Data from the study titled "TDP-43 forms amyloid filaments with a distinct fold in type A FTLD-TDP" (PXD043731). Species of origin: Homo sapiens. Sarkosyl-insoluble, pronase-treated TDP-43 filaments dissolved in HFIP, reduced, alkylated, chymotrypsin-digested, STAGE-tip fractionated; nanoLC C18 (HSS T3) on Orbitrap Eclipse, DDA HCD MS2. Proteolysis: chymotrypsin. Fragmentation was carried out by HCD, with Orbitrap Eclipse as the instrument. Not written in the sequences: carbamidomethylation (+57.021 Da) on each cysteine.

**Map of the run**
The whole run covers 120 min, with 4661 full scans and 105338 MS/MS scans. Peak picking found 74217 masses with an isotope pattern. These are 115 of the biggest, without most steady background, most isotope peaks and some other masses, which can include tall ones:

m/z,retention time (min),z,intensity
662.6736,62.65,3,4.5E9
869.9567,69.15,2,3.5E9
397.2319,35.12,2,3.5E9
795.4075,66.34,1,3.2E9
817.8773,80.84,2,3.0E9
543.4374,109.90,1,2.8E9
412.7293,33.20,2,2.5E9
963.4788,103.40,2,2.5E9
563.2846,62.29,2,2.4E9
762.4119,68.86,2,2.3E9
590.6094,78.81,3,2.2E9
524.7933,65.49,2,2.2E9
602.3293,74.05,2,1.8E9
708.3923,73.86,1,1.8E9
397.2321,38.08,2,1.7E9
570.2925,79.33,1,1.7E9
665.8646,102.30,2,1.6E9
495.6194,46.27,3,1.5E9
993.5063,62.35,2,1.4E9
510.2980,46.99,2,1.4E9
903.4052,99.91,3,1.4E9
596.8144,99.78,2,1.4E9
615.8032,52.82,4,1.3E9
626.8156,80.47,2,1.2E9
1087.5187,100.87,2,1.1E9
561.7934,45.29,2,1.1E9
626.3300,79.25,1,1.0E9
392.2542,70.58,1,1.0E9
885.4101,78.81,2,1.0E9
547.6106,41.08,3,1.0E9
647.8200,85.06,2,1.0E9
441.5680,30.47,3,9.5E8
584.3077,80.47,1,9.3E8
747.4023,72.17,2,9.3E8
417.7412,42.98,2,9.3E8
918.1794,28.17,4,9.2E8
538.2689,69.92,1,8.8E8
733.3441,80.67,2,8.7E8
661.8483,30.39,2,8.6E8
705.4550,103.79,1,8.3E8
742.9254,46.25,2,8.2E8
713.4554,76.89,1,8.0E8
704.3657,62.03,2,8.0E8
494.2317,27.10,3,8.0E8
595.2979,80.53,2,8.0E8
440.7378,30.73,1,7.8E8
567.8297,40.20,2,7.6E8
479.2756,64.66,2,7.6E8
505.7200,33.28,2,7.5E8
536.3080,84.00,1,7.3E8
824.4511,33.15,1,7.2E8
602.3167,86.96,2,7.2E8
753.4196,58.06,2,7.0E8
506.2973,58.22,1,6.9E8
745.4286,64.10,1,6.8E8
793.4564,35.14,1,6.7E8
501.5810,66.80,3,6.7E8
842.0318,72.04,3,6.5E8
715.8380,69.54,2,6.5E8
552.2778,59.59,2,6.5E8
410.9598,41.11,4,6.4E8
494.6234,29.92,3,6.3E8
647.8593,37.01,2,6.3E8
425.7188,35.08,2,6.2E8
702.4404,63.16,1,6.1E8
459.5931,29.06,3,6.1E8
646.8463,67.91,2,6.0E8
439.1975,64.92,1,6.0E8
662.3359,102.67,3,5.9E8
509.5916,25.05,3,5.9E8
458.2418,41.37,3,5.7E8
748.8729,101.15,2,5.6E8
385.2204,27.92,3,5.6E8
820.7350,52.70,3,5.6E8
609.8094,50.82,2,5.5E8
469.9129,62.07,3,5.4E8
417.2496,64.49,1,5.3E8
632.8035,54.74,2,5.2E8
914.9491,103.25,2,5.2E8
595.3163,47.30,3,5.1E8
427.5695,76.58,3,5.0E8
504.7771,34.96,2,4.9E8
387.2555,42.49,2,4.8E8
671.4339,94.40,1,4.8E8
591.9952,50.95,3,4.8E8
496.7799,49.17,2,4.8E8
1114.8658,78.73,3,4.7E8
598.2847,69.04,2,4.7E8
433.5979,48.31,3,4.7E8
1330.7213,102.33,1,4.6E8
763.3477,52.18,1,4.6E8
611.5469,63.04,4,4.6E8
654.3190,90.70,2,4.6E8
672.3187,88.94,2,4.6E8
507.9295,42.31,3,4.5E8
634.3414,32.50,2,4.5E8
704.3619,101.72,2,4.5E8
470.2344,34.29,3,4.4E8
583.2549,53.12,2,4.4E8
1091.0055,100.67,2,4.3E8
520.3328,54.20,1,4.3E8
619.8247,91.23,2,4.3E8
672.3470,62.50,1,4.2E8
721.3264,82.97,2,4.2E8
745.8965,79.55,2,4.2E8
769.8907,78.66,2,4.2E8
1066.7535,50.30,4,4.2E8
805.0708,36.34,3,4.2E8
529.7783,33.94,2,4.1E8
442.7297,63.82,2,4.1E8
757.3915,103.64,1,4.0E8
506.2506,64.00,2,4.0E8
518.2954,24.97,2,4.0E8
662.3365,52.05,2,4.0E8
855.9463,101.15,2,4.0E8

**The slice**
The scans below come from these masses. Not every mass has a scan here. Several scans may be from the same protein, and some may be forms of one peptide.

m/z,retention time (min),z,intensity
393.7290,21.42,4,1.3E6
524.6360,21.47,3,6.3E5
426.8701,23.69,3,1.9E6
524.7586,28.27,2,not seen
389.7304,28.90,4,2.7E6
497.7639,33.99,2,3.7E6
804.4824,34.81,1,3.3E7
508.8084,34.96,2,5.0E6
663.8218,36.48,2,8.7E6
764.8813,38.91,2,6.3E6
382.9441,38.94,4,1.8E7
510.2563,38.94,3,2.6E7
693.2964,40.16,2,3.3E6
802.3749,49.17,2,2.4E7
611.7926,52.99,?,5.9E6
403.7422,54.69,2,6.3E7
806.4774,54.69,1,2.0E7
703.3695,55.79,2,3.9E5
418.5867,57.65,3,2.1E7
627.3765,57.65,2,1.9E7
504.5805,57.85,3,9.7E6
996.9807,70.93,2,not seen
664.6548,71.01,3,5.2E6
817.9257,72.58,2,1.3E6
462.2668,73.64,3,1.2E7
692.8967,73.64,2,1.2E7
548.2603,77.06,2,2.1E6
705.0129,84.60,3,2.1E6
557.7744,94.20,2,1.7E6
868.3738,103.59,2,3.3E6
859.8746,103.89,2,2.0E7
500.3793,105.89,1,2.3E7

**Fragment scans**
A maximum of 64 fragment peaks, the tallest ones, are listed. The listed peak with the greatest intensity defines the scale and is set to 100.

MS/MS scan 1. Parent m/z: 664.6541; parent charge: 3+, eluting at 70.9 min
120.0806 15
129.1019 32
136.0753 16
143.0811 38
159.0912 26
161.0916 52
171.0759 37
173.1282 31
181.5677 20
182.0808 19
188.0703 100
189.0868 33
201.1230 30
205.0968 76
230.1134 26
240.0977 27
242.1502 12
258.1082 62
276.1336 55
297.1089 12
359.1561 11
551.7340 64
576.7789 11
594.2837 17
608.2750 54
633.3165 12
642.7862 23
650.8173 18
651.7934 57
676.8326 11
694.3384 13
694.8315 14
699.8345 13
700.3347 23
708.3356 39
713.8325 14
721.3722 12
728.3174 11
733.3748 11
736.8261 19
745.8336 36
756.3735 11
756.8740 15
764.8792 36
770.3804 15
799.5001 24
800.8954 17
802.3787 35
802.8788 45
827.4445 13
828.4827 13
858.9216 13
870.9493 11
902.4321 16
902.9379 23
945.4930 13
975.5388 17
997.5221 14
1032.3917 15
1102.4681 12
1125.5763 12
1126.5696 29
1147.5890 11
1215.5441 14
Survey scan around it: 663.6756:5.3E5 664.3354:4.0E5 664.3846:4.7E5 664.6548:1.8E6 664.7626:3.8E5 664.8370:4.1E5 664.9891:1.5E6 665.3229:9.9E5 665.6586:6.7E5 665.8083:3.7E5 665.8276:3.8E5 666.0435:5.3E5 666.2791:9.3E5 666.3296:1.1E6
Marked peaks:
205.0968 → y1 +W
276.1336 → y2 +A
997.5221 → y8
902.4321 → y15(2+)
189.0868 → b2 +ST
745.8336 → b13(2+)
802.3787 → b14(2+) +I
858.9216 → b15(2+) +I
171.0759 → b2-18
258.1082 → b3-18
736.8261 → b13-18(2+)
161.0916 → a2
359.1561 → TQE internal
159.0912 → immonium W
802.8788 → b14(2+) iso1
902.9379 → y15(2+) iso1
What it could be:
* STSITQETM[+15.9949]SRHDIIAW (0.90)
From: Microtubule-associated protein RP/EB family member 2 (MAPRE2, Q15555)

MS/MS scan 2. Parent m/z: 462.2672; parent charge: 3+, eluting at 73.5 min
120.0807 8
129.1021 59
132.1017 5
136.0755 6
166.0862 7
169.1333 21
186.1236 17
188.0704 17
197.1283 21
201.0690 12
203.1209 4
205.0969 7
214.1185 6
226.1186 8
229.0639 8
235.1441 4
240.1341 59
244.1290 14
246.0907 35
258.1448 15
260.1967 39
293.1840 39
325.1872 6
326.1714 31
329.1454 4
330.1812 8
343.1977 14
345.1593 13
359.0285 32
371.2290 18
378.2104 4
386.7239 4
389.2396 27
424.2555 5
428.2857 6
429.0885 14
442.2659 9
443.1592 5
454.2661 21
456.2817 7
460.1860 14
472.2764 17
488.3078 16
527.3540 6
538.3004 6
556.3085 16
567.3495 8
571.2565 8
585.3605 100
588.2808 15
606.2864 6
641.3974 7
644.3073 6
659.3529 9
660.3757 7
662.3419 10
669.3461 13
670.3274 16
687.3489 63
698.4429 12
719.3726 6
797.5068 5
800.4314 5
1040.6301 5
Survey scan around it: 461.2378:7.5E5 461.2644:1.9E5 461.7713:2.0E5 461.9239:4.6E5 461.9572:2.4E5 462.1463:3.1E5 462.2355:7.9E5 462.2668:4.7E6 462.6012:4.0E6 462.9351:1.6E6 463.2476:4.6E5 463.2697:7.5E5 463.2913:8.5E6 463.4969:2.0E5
Marked peaks:
132.1017 → y1 +L
260.1967 → y2 +K
389.2396 → y3 +E
488.3078 → y4 +V
585.3605 → y5 +P
293.1840 → y5(2+)
698.4429 → y6 +I
797.5068 → y7 +V
1040.6301 → y9 +DK
246.0907 → b2 +MN
345.1593 → b3 +V
460.1860 → b4 +D
588.2808 → b5 +K
687.3489 → b6 +V
800.4314 → b7 +I
371.2290 → y3-18
567.3495 → y5-18
229.0639 → b2-17
443.1592 → b4-17
571.2565 → b5-17
670.3274 → b6-17
659.3529 → a6
169.1333 → PV-28 internal
186.1236 → NV-28 internal
197.1283 → PV internal
214.1185 → NV internal
240.1341 → EK-18 internal
244.1290 → DK internal
258.1448 → EK internal
326.1714 → PVE internal
329.1454 → NVD internal
343.1977 → VDK internal
442.2659 → VDKV internal
454.2661 → PVEK internal
456.2817 → DKVI internal
What it could be:
* MNVDKVIPVEKL (0.99)
From: Microtubule-associated protein RP/EB family member 2 (MAPRE2, Q15555)

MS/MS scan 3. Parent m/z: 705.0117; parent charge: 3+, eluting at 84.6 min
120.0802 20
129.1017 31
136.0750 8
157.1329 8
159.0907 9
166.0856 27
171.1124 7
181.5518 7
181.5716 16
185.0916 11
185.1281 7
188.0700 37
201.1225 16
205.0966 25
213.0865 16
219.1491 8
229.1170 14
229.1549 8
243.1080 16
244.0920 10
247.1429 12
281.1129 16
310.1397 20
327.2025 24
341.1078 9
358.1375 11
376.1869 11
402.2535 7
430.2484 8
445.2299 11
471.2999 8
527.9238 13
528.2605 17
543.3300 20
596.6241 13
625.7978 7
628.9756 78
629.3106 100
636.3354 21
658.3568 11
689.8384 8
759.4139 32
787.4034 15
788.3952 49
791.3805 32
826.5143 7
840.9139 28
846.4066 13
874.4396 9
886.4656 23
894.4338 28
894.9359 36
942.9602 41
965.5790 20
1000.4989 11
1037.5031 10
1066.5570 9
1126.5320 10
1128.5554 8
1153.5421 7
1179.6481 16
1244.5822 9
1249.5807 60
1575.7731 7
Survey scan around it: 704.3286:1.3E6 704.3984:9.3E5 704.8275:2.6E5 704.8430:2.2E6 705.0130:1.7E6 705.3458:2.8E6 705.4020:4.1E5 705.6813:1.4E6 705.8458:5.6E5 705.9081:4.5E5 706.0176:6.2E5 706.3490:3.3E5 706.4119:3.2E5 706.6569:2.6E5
Marked peaks:
205.0966 → y1 +W
759.4139 → y6
874.4396 → y7 +D
1037.5031 → y8 +Y
1249.5807 → y10 +PD
1575.7731 → y13 +PTK
788.3952 → y13(2+)
894.4338 → y15(2+) +PD
596.6241 → y15(3+)
942.9602 → y16(2+) +P
628.9756 → y16(3+)
229.1170 → b2 +ID
629.3106 → y5-17
201.1225 → a2
310.1397 → DPP internal
327.2025 → PTK internal
636.3354 → PPDPTK internal
136.0750 → immonium Y
159.0907 → immonium W
894.9359 → y15(2+) iso1
What it could be:
* IDPPDPTKPDYDIRADVW (0.90)
From: Dual specificity mitogen-activated protein kinase kinase 7 (MAP2K7, O14733)

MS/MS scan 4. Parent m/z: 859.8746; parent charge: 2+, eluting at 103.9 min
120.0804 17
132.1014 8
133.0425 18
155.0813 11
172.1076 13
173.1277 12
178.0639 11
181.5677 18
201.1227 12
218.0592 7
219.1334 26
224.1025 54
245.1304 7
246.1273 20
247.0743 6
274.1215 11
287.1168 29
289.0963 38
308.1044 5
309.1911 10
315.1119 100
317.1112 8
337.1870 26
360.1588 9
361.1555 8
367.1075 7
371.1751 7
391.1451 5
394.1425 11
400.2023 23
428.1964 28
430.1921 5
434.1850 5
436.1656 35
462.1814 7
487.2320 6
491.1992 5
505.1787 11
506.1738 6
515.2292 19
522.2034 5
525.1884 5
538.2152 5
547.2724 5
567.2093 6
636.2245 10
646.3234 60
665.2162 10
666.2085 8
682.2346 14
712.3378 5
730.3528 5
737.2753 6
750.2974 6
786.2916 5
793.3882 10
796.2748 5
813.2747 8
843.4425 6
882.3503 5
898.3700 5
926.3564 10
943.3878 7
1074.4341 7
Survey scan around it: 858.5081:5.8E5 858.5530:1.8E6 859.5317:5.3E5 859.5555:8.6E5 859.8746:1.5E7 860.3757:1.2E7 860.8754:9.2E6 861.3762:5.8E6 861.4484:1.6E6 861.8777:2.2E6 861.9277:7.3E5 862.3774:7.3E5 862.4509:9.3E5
Marked peaks:
132.1014 → y1 +L
219.1334 → y2 +S
646.3234 → y6
793.3882 → y7 +F
289.0963 → b2 +CQ
436.1656 → b3 +F
567.2093 → b4 +M
682.2346 → b5 +D
813.2747 → b6 +M
926.3564 → b7 +L
201.1227 → y2-18
665.2162 → b5-17
133.0425 → a1
315.1119 → PGC internal
360.1588 → DML internal
361.1555 → CIS internal
394.1425 → FMD internal
428.1964 → PGCI internal
462.1814 → FPGC internal
491.1992 → MDML internal
515.2292 → PGCIS internal
522.2034 → QFMD internal
120.0804 → immonium F
What it could be:
* CQFMDMLFPGCISL (0.99)
From: Microtubule-associated protein RP/EB family member 2 (MAPRE2, Q15555)

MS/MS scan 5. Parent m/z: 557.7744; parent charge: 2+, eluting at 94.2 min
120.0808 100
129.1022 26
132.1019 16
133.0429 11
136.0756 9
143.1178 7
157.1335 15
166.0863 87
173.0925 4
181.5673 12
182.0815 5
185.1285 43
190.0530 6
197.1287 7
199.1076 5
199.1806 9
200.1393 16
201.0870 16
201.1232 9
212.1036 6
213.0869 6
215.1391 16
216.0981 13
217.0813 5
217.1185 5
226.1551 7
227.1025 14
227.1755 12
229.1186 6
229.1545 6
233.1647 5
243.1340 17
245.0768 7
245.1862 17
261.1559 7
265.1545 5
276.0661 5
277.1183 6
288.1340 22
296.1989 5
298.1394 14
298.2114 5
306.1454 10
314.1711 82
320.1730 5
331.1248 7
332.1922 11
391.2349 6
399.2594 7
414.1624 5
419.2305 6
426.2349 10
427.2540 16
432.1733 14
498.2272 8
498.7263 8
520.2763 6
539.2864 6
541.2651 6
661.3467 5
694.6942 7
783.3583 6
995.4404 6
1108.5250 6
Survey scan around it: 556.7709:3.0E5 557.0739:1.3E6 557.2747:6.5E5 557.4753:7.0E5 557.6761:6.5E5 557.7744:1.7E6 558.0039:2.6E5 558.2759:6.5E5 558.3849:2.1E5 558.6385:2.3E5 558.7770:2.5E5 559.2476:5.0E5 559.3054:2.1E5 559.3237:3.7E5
Marked peaks:
166.0863 → y1 +F
265.1545 → y2 +V
306.1454 → b3 +GTF
419.2305 → b4 +I
520.2763 → b5 +T
288.1340 → b3-18
391.2349 → a4
331.1248 → NTD internal
432.1733 → TNTD internal
120.0808 → immonium F
What it could be:
* GTFITNTDVF (0.99)
From: Dual specificity mitogen-activated protein kinase kinase 7 (MAP2K7, O14733)

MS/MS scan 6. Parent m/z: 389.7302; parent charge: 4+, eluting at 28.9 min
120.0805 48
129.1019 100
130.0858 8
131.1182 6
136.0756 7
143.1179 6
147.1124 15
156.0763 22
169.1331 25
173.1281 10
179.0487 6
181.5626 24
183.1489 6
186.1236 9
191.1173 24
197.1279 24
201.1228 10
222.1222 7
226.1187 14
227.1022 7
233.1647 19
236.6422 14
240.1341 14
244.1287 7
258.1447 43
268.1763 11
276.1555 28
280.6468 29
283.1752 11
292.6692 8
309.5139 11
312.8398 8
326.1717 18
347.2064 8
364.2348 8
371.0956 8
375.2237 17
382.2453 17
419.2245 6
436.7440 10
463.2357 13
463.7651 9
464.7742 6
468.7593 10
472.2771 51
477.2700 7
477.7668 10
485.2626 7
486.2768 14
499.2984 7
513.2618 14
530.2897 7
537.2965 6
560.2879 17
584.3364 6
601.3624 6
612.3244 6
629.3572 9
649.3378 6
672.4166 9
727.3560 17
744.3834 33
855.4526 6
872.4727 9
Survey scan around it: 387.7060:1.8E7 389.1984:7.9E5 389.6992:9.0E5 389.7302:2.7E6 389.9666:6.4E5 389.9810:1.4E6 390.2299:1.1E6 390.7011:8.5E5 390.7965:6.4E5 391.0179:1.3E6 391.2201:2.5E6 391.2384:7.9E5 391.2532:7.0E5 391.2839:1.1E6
Marked peaks:
147.1124 → y1 +K
276.1555 → y2 +E
375.2237 → y3 +V
472.2771 → y4 +P
236.6422 → y4(2+)
530.2897 → b4
629.3572 → b5 +V
744.3834 → b6 +D
872.4727 → b7 +K
436.7440 → b7(2+)
486.2768 → b8(2+) +V
129.1019 → y1-18
130.0858 → y1-17
258.1447 → y2-18
268.1763 → b2-17
513.2618 → b4-17
612.3244 → b5-17
727.3560 → b6-17
855.4526 → b7-17
477.2700 → b8-18(2+)
477.7668 → b8-17(2+)
601.3624 → a5
326.1717 → PVE internal
What it could be:
* KRMNVDKVIPVEK (0.99)
From: Microtubule-associated protein RP/EB family member 2 (MAPRE2, Q15555)

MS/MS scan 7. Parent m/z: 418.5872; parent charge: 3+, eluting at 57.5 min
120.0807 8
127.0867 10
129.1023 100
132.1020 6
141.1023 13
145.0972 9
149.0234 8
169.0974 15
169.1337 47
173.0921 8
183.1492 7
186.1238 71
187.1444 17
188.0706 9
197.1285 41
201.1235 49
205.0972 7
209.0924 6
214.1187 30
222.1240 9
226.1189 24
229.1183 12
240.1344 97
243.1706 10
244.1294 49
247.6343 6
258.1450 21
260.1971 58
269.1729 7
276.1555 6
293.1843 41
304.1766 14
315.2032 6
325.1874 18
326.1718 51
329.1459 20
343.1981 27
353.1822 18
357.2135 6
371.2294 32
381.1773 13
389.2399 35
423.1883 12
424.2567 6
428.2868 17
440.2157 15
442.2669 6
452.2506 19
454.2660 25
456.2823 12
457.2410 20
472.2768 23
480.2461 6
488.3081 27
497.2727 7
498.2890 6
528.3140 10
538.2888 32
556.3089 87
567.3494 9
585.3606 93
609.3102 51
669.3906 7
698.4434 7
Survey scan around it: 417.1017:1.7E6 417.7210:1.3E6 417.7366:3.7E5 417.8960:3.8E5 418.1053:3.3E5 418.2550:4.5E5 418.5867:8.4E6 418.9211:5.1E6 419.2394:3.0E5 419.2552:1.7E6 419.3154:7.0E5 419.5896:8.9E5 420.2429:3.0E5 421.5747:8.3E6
Relative to scan 2, the neutral mass is about 131.04 Da lighter. Shared peaks include scan 2's y1, y2, y3, y4, y5, y5(2+) and y6. Moved by the same mass: scan 2's b3 to 214.1187 (b2 here), b4 to 329.1459 (b3 here), b5 to 457.2410 (b4 here), b6 to 556.3089 (b5 here), b7 to 669.3906 (b6 here).
Marked peaks:
132.1020 → y1 +L
260.1971 → y2 +K
389.2399 → y3 +E
488.3081 → y4 +V
585.3606 → y5 +P
293.1843 → y5(2+)
698.4434 → y6 +I
214.1187 → b2 +NV
329.1459 → b3 +D
457.2410 → b4 +K
556.3089 → b5 +V
669.3906 → b6 +I
243.1706 → y2-17
371.2294 → y3-18
567.3494 → y5-18
440.2157 → b4-17
424.2567 → b8-18(2+)
186.1238 → a2
528.3140 → a5
326.1718 → PVE internal
343.1981 → VDK internal
357.2135 → VEK internal
442.2669 → VDKV internal
454.2660 → PVEK internal
456.2823 → DKVI internal
What it could be:
* NVDKVIPVEKL (0.99)
From: Microtubule-associated protein RP/EB family member 2 (MAPRE2, Q15555)

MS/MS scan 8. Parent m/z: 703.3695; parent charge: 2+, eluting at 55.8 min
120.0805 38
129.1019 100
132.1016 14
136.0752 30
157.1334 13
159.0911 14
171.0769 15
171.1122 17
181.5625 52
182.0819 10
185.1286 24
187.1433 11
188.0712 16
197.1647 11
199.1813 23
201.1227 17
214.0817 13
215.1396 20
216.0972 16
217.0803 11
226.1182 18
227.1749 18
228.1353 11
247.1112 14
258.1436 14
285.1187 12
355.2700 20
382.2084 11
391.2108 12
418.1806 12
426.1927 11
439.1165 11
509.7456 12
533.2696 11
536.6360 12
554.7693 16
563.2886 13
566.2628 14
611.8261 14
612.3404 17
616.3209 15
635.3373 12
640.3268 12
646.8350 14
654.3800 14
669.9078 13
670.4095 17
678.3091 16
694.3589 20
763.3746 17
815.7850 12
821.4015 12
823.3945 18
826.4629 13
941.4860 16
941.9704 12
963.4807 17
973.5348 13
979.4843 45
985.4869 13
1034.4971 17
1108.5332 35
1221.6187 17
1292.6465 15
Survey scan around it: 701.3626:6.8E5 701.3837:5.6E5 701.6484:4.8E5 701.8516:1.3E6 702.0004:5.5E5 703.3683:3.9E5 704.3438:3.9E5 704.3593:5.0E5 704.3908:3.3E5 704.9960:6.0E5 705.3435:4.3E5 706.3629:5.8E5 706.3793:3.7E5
Marked peaks:
566.2628 → y4
694.3589 → y5 +K
823.3945 → y6 +E
979.4843 → y8 +GV
1108.5332 → y9 +E
554.7693 → y9(2+)
1221.6187 → y10 +L
1292.6465 → y11 +A
646.8350 → y11(2+)
185.1286 → b2 +LA
611.8261 → b11-18(2+)
157.1334 → a2
120.0805 → immonium F
What it could be:
* LALEGVEKERDF (0.99)
From: Microtubule-associated protein RP/EB family member 2 (MAPRE2, Q15555)

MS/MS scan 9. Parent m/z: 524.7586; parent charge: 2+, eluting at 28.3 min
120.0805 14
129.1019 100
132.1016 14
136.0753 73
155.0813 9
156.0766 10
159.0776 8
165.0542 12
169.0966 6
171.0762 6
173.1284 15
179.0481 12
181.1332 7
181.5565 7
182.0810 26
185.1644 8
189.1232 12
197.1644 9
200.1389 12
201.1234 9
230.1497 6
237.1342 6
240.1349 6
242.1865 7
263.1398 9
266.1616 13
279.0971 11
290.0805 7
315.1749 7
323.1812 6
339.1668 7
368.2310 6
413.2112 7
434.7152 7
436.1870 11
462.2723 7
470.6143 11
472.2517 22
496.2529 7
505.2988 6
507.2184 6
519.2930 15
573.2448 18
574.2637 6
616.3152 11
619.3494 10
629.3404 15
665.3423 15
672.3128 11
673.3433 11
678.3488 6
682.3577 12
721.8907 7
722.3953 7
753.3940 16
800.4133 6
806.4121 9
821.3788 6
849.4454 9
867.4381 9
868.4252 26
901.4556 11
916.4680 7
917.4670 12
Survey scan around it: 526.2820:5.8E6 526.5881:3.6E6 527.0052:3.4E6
Marked peaks:
182.0810 → y1 +Y
682.3577 → b5
753.3940 → b6 +A
867.4381 → b7 +N
279.0971 → y2-17
665.3423 → b5-17
120.0805 → immonium F
136.0753 → immonium Y
What it could be:
* KKFYDANY (0.90)
From: Microtubule-associated protein RP/EB family member 2 (MAPRE2, Q15555)

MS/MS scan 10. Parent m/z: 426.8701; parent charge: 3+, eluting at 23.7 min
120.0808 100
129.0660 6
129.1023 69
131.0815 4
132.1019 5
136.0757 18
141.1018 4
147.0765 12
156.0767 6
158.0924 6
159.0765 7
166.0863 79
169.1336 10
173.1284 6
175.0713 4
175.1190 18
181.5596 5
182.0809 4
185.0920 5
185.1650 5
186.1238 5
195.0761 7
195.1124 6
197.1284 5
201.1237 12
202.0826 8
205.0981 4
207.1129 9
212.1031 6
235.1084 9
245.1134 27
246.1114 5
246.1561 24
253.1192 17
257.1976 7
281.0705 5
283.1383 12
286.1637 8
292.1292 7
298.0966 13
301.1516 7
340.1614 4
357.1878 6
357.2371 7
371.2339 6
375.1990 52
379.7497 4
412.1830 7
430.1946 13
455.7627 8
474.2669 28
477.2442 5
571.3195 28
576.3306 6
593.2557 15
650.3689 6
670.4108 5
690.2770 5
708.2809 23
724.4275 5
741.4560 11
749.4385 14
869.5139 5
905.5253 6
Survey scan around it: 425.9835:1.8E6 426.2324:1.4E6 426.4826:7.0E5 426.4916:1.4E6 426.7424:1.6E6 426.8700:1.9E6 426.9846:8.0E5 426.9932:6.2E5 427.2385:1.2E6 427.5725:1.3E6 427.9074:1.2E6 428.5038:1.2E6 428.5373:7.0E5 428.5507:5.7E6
Marked peaks:
175.1190 → y1 +R
246.1561 → y2 +A
375.1990 → y3 +E
474.2669 → y4 +V
571.3195 → y5 +P
286.1637 → y5(2+)
301.1516 → b3 +DGK
430.1946 → b4 +E
593.2557 → b5 +Y
708.2809 → b6 +D
158.0924 → y1-17
357.1878 → y3-18
283.1383 → b3-18
412.1830 → b4-18
690.2770 → b6-18
136.0757 → immonium Y
What it could be:
* DGKEYDPVEAR (0.99)
From: Microtubule-associated protein RP/EB family member 2 (MAPRE2, Q15555)

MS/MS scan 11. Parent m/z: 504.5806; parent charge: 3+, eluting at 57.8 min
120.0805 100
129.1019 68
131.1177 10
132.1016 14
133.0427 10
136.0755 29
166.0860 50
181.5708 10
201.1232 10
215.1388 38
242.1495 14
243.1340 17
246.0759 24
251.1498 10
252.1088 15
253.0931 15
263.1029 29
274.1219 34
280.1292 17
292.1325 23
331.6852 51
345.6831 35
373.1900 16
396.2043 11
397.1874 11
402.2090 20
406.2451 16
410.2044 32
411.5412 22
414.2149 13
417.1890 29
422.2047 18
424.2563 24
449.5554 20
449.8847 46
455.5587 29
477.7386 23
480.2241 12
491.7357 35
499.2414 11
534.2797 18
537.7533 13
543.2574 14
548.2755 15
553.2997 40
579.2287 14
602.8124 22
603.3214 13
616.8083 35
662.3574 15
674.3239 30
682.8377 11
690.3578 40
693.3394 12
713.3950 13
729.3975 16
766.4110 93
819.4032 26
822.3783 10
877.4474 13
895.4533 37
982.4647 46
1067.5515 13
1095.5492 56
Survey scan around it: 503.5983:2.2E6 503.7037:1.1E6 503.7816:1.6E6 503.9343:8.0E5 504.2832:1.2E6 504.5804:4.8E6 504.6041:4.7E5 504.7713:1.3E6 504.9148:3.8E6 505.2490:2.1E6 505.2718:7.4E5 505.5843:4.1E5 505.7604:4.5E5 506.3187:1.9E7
Marked peaks:
166.0860 → y1 +F
280.1292 → y2 +N
417.1890 → y3 +H
693.3394 → y5 +YI
822.3783 → y6 +E
480.2241 → y7(2+) +H
424.2563 → b4
553.2997 → b5 +E
690.3578 → b6 +H
345.6831 → b6(2+)
819.4032 → b7 +E
410.2044 → b7(2+)
982.4647 → b8 +Y
491.7357 → b8(2+)
1095.5492 → b9 +I
548.2755 → b9(2+)
616.8083 → b10(2+) +H
263.1029 → y2-17
406.2451 → b4-18
1067.5515 → a9
215.1388 → LE-28 internal
243.1340 → LE internal
251.1498 → IH internal
252.1088 → HN internal
414.2149 → YIH internal
543.2574 → HEYI internal
120.0805 → immonium F
136.0755 → immonium Y
What it could be:
* [-17.0265]-QAKLEHEYIHNF (0.99)
From: Microtubule-associated protein RP/EB family member 2 (MAPRE2, Q15555) (or a close relative)

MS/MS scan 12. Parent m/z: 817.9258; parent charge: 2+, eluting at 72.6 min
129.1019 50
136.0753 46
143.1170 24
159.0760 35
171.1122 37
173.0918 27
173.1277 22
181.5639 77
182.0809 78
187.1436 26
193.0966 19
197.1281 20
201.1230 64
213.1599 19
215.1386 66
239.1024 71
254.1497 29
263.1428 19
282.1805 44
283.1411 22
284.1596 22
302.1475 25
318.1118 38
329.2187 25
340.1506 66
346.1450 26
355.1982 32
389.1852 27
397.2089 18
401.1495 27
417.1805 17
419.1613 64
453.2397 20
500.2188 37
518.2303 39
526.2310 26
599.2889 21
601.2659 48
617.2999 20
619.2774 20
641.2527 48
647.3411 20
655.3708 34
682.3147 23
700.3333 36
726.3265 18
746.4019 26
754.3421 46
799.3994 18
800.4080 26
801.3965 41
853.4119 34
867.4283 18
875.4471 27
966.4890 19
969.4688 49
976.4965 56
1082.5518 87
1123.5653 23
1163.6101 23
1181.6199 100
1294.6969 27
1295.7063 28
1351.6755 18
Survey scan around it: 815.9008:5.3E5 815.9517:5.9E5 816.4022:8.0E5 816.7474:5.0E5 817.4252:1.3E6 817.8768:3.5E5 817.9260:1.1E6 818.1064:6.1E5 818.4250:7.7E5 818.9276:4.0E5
Marked peaks:
182.0809 → y1 +Y
239.1024 → y2 +G
340.1506 → y3 +T
453.2397 → y4 +L
329.2187 → b3 +KSL
969.4688 → b9
1082.5518 → b10 +L
1181.6199 → b11 +V
1294.6969 → b12 +L
1163.6101 → b11-18
283.1411 → PGQ internal
355.1982 → SLPG internal
641.2527 → PGQNED internal
136.0753 → immonium Y
1295.7063 → b12 iso1
What it could be:
* KSLPGQNEDLVLTGY via the M+1 peak (0.99)
From: Cystatin-A (CSTA, P01040)

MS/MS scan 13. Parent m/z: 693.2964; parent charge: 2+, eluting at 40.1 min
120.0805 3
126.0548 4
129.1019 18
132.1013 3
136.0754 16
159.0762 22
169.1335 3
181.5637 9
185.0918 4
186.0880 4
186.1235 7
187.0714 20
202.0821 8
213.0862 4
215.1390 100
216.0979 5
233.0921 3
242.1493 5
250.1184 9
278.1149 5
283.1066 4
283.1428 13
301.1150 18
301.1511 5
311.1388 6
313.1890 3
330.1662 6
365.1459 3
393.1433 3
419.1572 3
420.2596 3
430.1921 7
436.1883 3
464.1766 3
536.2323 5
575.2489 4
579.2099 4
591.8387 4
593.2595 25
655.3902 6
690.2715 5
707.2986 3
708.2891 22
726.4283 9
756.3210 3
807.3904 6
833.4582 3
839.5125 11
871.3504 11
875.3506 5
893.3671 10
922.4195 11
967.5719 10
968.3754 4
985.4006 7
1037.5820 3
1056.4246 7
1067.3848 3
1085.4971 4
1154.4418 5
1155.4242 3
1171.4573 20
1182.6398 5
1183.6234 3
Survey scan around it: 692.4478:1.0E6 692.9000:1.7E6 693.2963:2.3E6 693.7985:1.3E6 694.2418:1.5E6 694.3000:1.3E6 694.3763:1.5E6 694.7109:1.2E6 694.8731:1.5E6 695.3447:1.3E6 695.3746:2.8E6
Marked peaks:
215.1390 → y2 +PV
330.1662 → y3 +D
807.3904 → y7
922.4195 → y8 +D
1085.4971 → y9 +Y
187.0714 → b2 +DA
301.1150 → b3 +N
464.1766 → b4 +Y
579.2099 → b5 +D
893.3671 → b8 +GKE
1056.4246 → b9 +Y
1171.4573 → b10 +D
283.1066 → b3-18
875.3506 → b8-18
1154.4418 → b10-17
159.0762 → a2
185.0918 → DP-28 internal
186.0880 → AN internal
186.1235 → GK internal
213.0862 → DP internal
250.1184 → NY-28 internal
278.1149 → NY internal
301.1511 → DGK internal
393.1433 → NYD internal
430.1921 → DGKE internal
536.2323 → KEYD internal
136.0754 → immonium Y
What it could be:
* DANYDGKEYDPV (0.99)
From: Microtubule-associated protein RP/EB family member 2 (MAPRE2, Q15555)

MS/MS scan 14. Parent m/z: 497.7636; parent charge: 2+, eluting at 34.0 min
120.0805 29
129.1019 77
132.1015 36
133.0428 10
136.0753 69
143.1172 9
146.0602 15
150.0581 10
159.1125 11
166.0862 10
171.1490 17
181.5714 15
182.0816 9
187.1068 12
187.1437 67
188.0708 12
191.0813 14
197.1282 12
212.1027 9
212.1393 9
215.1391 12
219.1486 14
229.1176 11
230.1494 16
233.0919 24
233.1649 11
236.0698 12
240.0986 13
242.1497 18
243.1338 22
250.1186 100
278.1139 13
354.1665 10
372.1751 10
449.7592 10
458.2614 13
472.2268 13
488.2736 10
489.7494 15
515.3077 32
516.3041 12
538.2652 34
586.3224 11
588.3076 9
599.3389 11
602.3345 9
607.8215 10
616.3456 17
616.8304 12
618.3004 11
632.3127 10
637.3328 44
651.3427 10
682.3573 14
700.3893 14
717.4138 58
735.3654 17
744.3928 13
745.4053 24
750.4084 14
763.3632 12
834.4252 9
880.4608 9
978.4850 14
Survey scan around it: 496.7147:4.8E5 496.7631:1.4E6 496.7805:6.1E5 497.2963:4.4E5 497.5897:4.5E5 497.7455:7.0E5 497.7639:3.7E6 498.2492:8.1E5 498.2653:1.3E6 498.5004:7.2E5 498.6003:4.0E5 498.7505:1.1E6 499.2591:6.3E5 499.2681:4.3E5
Marked peaks:
132.1015 → y1 +L
488.2736 → y4 +VEQ
717.4138 → y6 +TK
278.1139 → b2 +NY
735.3654 → b6
242.1497 → y2-18
243.1338 → y2-17
372.1751 → y3-17
599.3389 → y5-17
700.3893 → y6-17
588.3076 → b5-18
250.1186 → a2
458.2614 → TKVE internal
136.0753 → immonium Y
What it could be:
* NYTKVEQL (0.99)
From: Microtubule-associated protein RP/EB family member 2 (MAPRE2, Q15555)

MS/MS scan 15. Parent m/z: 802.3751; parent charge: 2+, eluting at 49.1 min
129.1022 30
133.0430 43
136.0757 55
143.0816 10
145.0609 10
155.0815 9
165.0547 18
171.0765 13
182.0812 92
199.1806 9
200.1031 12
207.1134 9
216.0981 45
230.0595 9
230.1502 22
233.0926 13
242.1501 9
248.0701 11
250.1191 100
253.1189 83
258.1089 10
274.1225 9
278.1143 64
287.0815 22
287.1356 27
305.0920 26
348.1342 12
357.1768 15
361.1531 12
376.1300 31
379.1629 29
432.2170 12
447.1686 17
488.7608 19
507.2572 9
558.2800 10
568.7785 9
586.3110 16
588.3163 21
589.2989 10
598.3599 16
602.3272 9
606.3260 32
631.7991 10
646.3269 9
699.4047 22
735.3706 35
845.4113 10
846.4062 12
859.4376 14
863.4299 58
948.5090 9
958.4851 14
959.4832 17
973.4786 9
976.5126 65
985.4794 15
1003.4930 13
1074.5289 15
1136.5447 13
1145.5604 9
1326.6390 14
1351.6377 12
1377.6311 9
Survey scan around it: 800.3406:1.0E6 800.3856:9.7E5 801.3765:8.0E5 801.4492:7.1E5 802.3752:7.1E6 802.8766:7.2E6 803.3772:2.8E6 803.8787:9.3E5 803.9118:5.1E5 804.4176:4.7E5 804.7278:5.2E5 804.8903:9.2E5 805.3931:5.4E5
Compared with scan 14, the neutral mass is about 609.22 Da heavier. The peaks in common include that scan's b2 and b6. Moved by the same mass: scan 14's y6 to 1326.6390 (y12 here).
Marked peaks:
182.0812 → y1 +Y
253.1189 → y2 +A
1326.6390 → y12
278.1143 → b2 +NY
379.1629 → b3 +T
507.2572 → b4 +K
606.3260 → b5 +V
735.3706 → b6 +E
863.4299 → b7 +Q
432.2170 → b7(2+)
976.5126 → b8 +L
488.7608 → b8(2+)
1136.5447 → b9 +C
568.7785 → b9(2+)
1351.6377 → b12 +SGA
361.1531 → b3-18
588.3163 → b5-18
589.2989 → b5-17
845.4113 → b7-18
846.4062 → b7-17
959.4832 → b8-17
631.7991 → b11-18(2+)
250.1191 → a2
143.0816 → AA internal
145.0609 → SG internal
200.1031 → GAA internal
216.0981 → SGA internal
230.0595 → CS-18 internal
230.1502 → TK internal
242.1501 → QL internal
248.0701 → CS internal
258.1089 → EQ internal
274.1225 → LC internal
287.0815 → CSG-18 internal
287.1356 → SGAA internal
305.0920 → CSG internal
357.1768 → VEQ internal
376.1300 → CSGA internal
133.0430 → immonium C(cam)
136.0757 → immonium Y
What it could be:
* NYTKVEQLCSGAAY (0.99)
From: Microtubule-associated protein RP/EB family member 2 (MAPRE2, Q15555)

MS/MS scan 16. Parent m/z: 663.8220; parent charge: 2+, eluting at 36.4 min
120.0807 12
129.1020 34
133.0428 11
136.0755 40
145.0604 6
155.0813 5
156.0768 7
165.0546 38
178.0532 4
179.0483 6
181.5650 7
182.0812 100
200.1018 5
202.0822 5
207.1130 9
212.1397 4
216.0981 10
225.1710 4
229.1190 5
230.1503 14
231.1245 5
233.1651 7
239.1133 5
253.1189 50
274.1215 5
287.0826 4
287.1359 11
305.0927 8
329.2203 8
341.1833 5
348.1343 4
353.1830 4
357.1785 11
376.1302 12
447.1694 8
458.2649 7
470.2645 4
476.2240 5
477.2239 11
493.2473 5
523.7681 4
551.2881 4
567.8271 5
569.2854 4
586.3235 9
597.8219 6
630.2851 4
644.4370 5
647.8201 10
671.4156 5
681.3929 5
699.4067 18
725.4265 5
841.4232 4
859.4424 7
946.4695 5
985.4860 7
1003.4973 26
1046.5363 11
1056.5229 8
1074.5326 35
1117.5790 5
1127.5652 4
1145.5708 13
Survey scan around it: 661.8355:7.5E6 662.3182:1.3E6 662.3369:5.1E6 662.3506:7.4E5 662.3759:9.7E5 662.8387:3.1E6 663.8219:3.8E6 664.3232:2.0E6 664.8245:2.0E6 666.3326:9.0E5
Compared with scan 15, the neutral mass is about 277.11 Da lighter. Shared peaks include scan 15's y1 and y2. Moved by the same mass: that scan's b4 to 230.1503 (b2 here), b5 to 329.2203 (b3 here), b6 to 458.2649 (b4 here), b7 to 586.3235 (b5 here), b8 to 699.4067 (b6 here).
Marked peaks:
182.0812 → y1 +Y
253.1189 → y2 +A
230.1503 → b2 +TK
329.2203 → b3 +V
458.2649 → b4 +E
586.3235 → b5 +Q
699.4067 → b6 +L
859.4424 → b7 +C
946.4695 → b8 +S
1003.4973 → b9 +G
1074.5326 → b10 +A
1145.5708 → b11 +A
212.1397 → b2-18
681.3929 → b6-18
841.4232 → b7-18
985.4860 → b9-18
493.2473 → b9-18(2+)
1056.5229 → b10-18
1127.5652 → b11-18
671.4156 → a6
1046.5363 → a10
1117.5790 → a11
145.0604 → SG internal
216.0981 → SGA internal
229.1190 → VE internal
274.1215 → LC internal
287.0826 → CSG-18 internal
287.1359 → SGAA internal
305.0927 → CSG internal
357.1785 → VEQ internal
376.1302 → CSGA internal
470.2645 → VEQL internal
133.0428 → immonium C(cam)
136.0755 → immonium Y
What it could be:
* TKVEQLCSGAAY (0.99)
From: Microtubule-associated protein RP/EB family member 2 (MAPRE2, Q15555)

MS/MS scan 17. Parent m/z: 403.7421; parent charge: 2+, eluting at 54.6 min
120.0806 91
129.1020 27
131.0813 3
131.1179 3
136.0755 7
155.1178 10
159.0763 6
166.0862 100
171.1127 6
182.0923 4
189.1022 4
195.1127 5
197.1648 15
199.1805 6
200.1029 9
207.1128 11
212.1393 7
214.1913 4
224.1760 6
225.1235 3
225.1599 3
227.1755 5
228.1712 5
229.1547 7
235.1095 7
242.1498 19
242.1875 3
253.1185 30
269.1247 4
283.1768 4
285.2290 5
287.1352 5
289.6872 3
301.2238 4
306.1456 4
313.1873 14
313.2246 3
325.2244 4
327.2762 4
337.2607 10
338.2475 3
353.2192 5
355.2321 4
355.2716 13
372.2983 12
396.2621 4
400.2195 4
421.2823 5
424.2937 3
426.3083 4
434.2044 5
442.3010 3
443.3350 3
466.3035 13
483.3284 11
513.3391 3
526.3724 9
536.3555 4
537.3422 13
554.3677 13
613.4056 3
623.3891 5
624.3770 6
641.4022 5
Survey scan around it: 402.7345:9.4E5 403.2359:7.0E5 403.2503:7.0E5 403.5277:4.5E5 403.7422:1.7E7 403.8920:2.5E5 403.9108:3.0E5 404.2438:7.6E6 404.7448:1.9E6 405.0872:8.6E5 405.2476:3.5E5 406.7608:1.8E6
Marked peaks:
166.0862 → y1 +F
253.1185 → y2 +S
242.1875 → b2 +KL
355.2716 → b3 +L
483.3284 → b4 +Q
554.3677 → b5 +A
641.4022 → b6 +S
235.1095 → y2-18
306.1456 → y3-18
434.2044 → y4-18
224.1760 → b2-18
225.1599 → b2-17
337.2607 → b3-18
338.2475 → b3-17
466.3035 → b4-17
536.3555 → b5-18
537.3422 → b5-17
623.3891 → b6-18
624.3770 → b6-17
214.1913 → a2
327.2762 → a3
526.3724 → a5
613.4056 → a6
131.0813 → AS-28 internal
159.0763 → AS internal
199.1805 → LL-28 internal
200.1029 → QA internal
227.1755 → LL internal
242.1498 → LQ internal
269.1247 → QAS-18 internal
287.1352 → QAS internal
313.1873 → LQA internal
355.2321 → LLQ internal
400.2195 → LQAS internal
120.0806 → immonium F
What it could be:
* KLLQASF (0.99)
From: Microtubule-associated protein RP/EB family member 2 (MAPRE2, Q15555)

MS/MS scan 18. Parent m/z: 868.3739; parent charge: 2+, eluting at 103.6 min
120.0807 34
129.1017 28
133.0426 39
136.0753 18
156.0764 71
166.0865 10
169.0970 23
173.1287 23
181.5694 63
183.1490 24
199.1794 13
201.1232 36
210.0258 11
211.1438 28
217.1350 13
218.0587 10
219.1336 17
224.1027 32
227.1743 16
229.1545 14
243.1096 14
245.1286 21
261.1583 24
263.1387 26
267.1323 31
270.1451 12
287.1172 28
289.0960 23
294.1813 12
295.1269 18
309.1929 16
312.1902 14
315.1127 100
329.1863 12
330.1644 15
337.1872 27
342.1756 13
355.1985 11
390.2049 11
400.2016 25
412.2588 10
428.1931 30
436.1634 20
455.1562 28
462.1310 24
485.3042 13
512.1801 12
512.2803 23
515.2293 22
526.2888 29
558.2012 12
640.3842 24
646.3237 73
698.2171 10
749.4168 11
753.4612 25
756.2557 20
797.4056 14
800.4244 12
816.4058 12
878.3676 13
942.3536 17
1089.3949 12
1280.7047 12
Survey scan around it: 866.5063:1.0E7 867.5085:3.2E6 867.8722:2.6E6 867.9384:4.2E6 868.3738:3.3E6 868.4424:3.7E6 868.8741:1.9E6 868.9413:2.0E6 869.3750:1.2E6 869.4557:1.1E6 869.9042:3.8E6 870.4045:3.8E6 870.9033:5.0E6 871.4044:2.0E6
Marked peaks:
219.1336 → y2 +SL
646.3237 → y6
289.0960 → b2 +CQ
436.1634 → b3 +F
698.2171 → b5 +M[+15.9949]D
942.3536 → b7 +ML
201.1232 → y2-18
133.0426 → a1
120.0807 → immonium F
What it could be:
* CQFM[+15.9949]DMLFPGCISL via the M+1 peak (0.80)
* CQFMDM[+15.9949]LFPGCISL via the M+1 peak (0.10)
From: Microtubule-associated protein RP/EB family member 2 (MAPRE2, Q15555)

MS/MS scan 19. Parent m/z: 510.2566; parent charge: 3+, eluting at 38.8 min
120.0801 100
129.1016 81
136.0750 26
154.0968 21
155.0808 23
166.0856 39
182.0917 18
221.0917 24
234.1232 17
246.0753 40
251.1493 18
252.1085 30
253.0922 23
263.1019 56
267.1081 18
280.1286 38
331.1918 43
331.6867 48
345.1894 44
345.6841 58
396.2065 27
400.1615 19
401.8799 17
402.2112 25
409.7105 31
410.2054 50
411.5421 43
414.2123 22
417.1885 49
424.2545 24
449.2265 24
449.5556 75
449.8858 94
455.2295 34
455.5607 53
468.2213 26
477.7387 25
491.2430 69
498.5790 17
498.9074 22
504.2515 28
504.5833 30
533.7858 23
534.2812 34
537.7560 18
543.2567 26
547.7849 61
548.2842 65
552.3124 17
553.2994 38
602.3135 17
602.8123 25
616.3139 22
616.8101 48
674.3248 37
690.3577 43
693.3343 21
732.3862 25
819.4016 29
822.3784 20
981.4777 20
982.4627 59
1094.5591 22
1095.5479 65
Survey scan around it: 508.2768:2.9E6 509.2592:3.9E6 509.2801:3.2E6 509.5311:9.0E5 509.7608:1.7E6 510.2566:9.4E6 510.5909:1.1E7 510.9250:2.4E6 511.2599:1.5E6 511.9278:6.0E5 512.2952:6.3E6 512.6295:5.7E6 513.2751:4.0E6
Against scan 11, this peptide measures about 17.03 Da heavier. Shared peaks include scan 11's y1, y2, y3, y5 and y6.
Marked peaks:
166.0856 → y1 +F
280.1286 → y2 +N
417.1885 → y3 +H
693.3343 → y5 +YI
822.3784 → y6 +E
263.1019 → y2-17
400.1615 → y3-17
182.0917 → b2-18
424.2545 → b4-17
552.3124 → b5-18
553.2994 → b5-17
690.3577 → b6-17
345.1894 → b6-18(2+)
345.6841 → b6-17(2+)
819.4016 → b7-17
409.7105 → b7-18(2+)
410.2054 → b7-17(2+)
981.4777 → b8-18
982.4627 → b8-17
491.2430 → b8-18(2+)
1094.5591 → b9-18
1095.5479 → b9-17
547.7849 → b9-18(2+)
548.2842 → b9-17(2+)
616.3139 → b10-18(2+)
616.8101 → b10-17(2+)
504.2515 → prec-18(3+)
504.5833 → prec-17(3+)
251.1493 → IH internal
252.1085 → HN internal
267.1081 → EH internal
414.2123 → YIH internal
543.2567 → HEYI internal
120.0801 → immonium F
136.0750 → immonium Y
What it could be:
* QAKLEHEYIHNF (0.90)
From: Microtubule-associated protein RP/EB family member 2 (MAPRE2, Q15555) (or a close relative)

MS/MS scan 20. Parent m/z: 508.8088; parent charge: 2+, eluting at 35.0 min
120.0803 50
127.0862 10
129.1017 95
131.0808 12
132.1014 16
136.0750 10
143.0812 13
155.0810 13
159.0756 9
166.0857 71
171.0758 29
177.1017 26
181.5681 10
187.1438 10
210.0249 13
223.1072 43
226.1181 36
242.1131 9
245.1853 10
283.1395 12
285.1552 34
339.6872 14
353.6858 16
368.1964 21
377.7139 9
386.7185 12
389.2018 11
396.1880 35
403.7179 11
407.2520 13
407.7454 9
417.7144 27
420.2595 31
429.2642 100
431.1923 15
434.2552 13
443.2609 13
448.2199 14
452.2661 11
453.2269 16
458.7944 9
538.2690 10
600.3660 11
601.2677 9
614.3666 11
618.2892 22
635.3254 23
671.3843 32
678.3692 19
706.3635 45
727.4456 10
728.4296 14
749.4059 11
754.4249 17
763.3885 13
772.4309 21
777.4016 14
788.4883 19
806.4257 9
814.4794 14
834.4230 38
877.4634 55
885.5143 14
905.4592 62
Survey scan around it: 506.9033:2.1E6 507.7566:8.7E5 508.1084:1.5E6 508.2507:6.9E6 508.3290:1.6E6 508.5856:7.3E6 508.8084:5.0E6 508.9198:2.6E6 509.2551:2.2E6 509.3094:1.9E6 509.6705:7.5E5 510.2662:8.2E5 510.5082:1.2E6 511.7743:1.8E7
Marked peaks:
132.1014 → y1 +L
245.1853 → y2 +L
159.0756 → b2 +AS
671.3843 → b6
772.4309 → b7 +T
386.7185 → b7(2+)
885.5143 → b8 +L
443.2609 → b8(2+)
727.4456 → y6-18
728.4296 → y6-17
754.4249 → b7-18
377.7139 → b7-18(2+)
434.2552 → b8-18(2+)
131.0808 → a2
What it could be:
* ASLRKDTLL (0.65)
From: Inositol polyphosphate-4-phosphatase type I A (INPP4A, Q96PE3), if the peptide is right

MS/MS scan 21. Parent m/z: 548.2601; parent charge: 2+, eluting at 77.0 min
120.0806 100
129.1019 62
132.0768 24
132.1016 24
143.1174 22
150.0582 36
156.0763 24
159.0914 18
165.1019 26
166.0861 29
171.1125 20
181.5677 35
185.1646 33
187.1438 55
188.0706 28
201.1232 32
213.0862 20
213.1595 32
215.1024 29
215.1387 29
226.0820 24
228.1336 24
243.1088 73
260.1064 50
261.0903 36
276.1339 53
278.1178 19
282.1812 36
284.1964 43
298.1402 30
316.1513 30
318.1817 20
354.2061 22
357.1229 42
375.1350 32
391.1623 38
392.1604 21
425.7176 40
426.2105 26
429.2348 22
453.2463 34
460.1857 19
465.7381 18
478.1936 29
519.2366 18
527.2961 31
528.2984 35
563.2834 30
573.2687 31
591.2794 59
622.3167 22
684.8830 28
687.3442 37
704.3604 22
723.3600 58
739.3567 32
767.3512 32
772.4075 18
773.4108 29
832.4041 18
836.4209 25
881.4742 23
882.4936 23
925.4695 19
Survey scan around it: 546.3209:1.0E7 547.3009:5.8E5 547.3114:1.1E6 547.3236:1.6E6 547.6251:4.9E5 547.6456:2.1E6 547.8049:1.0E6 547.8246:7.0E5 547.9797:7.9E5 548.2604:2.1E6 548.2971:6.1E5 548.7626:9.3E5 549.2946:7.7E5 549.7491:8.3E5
Marked peaks:
150.0582 → y1 +M
278.1178 → y2 +Q
392.1604 → y3 +N
276.1339 → b2 +FQ
391.1623 → b3 +D
478.1936 → b4 +S
591.2794 → b5 +L
704.3604 → b6 +I
260.1064 → y2-18
261.0903 → y2-17
375.1350 → y3-17
460.1857 → b4-18
573.2687 → b5-18
687.3442 → b6-17
563.2834 → a5
298.1402 → DSL-18 internal
316.1513 → DSL internal
429.2348 → DSLI internal
120.0806 → immonium F
What it could be:
* FQDSLINQM (0.99)
From: Inositol polyphosphate-4-phosphatase type I A (INPP4A, Q96PE3)

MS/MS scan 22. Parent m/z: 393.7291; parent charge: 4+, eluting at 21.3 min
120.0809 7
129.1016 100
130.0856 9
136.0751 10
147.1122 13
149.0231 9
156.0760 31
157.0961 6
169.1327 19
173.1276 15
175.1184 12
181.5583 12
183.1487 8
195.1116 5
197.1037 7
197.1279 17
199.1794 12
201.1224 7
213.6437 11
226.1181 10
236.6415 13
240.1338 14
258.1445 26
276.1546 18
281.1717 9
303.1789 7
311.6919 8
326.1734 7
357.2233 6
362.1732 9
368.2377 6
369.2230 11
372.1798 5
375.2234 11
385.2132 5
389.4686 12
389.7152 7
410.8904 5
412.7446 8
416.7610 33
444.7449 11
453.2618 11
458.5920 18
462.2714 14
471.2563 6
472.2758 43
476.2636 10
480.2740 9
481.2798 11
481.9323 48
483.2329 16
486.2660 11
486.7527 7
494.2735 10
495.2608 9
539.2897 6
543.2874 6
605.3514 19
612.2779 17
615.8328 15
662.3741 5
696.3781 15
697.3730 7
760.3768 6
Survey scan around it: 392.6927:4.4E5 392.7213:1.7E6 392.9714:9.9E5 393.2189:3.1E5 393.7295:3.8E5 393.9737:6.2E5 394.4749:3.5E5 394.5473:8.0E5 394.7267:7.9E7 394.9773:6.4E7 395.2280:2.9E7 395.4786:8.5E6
Against scan 6, the neutral mass is about 16.00 Da heavier. Shared peaks include that scan's y1, y2, y3, y4 and y4(2+). Moved by the same mass, divided by the ion's charge: scan 6's b6 to 760.3768, b8(2+) to 494.2735.
Marked peaks:
147.1122 → y1 +K
276.1546 → y2 +E
375.2234 → y3 +V
472.2758 → y4 +P
236.6415 → y4(2+)
481.9323 → y12(3+)
760.3768 → b6
494.2735 → b8(2+) +KV
129.1016 → y1-18
130.0856 → y1-17
258.1445 → y2-18
368.2377 → b3-64
696.3781 → b6-64
372.1798 → b6-17(2+)
389.4686 → prec-17(4+)
326.1734 → PVE internal
What it could be:
* KRM[+15.9949]NVDKVIPVEK (0.99)
From: Microtubule-associated protein RP/EB family member 2 (MAPRE2, Q15555)

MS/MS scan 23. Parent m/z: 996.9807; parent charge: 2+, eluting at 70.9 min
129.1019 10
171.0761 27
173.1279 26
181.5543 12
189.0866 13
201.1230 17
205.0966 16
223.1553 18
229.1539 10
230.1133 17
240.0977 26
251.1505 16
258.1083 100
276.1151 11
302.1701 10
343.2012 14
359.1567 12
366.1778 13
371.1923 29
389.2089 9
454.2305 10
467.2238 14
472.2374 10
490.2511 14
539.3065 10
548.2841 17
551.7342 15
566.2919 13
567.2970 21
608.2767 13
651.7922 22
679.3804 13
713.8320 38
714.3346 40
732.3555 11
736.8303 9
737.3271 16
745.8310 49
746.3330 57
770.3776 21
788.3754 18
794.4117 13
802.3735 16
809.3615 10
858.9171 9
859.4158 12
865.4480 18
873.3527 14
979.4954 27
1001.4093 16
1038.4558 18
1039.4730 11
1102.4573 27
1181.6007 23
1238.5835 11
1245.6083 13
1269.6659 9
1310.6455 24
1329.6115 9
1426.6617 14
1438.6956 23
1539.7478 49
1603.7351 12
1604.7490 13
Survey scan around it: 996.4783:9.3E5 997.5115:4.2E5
Marked peaks:
205.0966 → y1 +W
1245.6083 → y10
189.0866 → b2 +ST
276.1151 → b3 +S
389.2089 → b4 +I
490.2511 → b5 +T
1238.5835 → b11
745.8310 → b13(2+) +HD
1603.7351 → b14 +I
802.3735 → b14(2+)
858.9171 → b15(2+) +I
979.4954 → y8-18
1181.6007 → y10-64
1310.6455 → y11-64
1539.7478 → y13-64
171.0761 → b2-18
258.1083 → b3-18
371.1923 → b4-18
472.2374 → b5-18
1426.6617 → b13-64
736.8303 → b13-18(2+)
737.3271 → b13-17(2+)
302.1701 → TSI internal
359.1567 → TQE internal
366.1778 → HDI internal
746.3330 → b13(2+) iso1
859.4158 → b15(2+) iso1
1604.7490 → b14 iso1
What it could be:
* STSITQETM[+15.9949]SRHDIIAW via the M+1 peak (0.99)
From: Microtubule-associated protein RP/EB family member 2 (MAPRE2, Q15555)

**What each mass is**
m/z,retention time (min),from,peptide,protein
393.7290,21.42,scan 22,KRM[+15.9949]NVDKVIPVEK,MAPRE2
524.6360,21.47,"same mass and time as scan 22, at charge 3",KRM[+15.9949]NVDKVIPVEK,MAPRE2
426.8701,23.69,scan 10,DGKEYDPVEAR,MAPRE2
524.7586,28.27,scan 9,KKFYDANY,MAPRE2
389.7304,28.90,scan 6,KRMNVDKVIPVEK,MAPRE2
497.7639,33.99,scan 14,NYTKVEQL,MAPRE2
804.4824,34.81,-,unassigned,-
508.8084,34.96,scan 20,ASLRKDTLL (uncertain),"INPP4A, if the peptide is right"
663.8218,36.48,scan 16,TKVEQLCSGAAY,MAPRE2
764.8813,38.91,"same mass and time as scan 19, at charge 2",QAKLEHEYIHNF,MAPRE2 (or a close relative)
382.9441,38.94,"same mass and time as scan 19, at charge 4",QAKLEHEYIHNF,MAPRE2 (or a close relative)
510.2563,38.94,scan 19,QAKLEHEYIHNF,MAPRE2 (or a close relative)
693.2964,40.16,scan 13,DANYDGKEYDPV,MAPRE2
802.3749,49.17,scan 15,NYTKVEQLCSGAAY,MAPRE2
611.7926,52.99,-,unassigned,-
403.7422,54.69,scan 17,KLLQASF,MAPRE2
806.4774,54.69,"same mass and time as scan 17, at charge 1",KLLQASF,MAPRE2
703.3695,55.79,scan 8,LALEGVEKERDF,MAPRE2
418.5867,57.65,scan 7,NVDKVIPVEKL,MAPRE2
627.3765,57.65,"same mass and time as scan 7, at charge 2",NVDKVIPVEKL,MAPRE2
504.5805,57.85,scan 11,[-17.0265]-QAKLEHEYIHNF,MAPRE2 (or a close relative)
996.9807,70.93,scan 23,STSITQETM[+15.9949]SRHDIIAW via the M+1 peak,MAPRE2
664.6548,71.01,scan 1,STSITQETM[+15.9949]SRHDIIAW,MAPRE2
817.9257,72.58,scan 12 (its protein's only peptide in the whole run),KSLPGQNEDLVLTGY via the M+1 peak,CSTA (rests on one peptide)
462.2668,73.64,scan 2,MNVDKVIPVEKL,MAPRE2
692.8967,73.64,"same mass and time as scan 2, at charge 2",MNVDKVIPVEKL,MAPRE2
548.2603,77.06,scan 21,FQDSLINQM,INPP4A
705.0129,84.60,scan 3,IDPPDPTKPDYDIRADVW,MAP2K7
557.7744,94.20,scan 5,GTFITNTDVF,MAP2K7
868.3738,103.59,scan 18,CQFM[+15.9949]DMLFPGCISL via the M+1 peak (site uncertain),MAPRE2
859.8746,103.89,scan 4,CQFMDMLFPGCISL,MAPRE2
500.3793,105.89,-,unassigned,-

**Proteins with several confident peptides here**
- Scans 1, 2, 4, 6, 7, 8, 9, 10, 11, 13, 14, 15, 16, 17, 18, 19, 22 and 23: 14 peptides of Microtubule-associated protein RP/EB family member 2 (MAPRE2, Q15555). These scans cover residues 50-66, 74-101, 107-139, 155-173 and 256-267 of its 327 residues. 1 of the peptides could also come from a close relative.
- Scans 3 and 5: 2 peptides of Dual specificity mitogen-activated protein kinase kinase 7 (MAP2K7, O14733). These scans cover residues 184-193 and 289-306 of its 419 residues.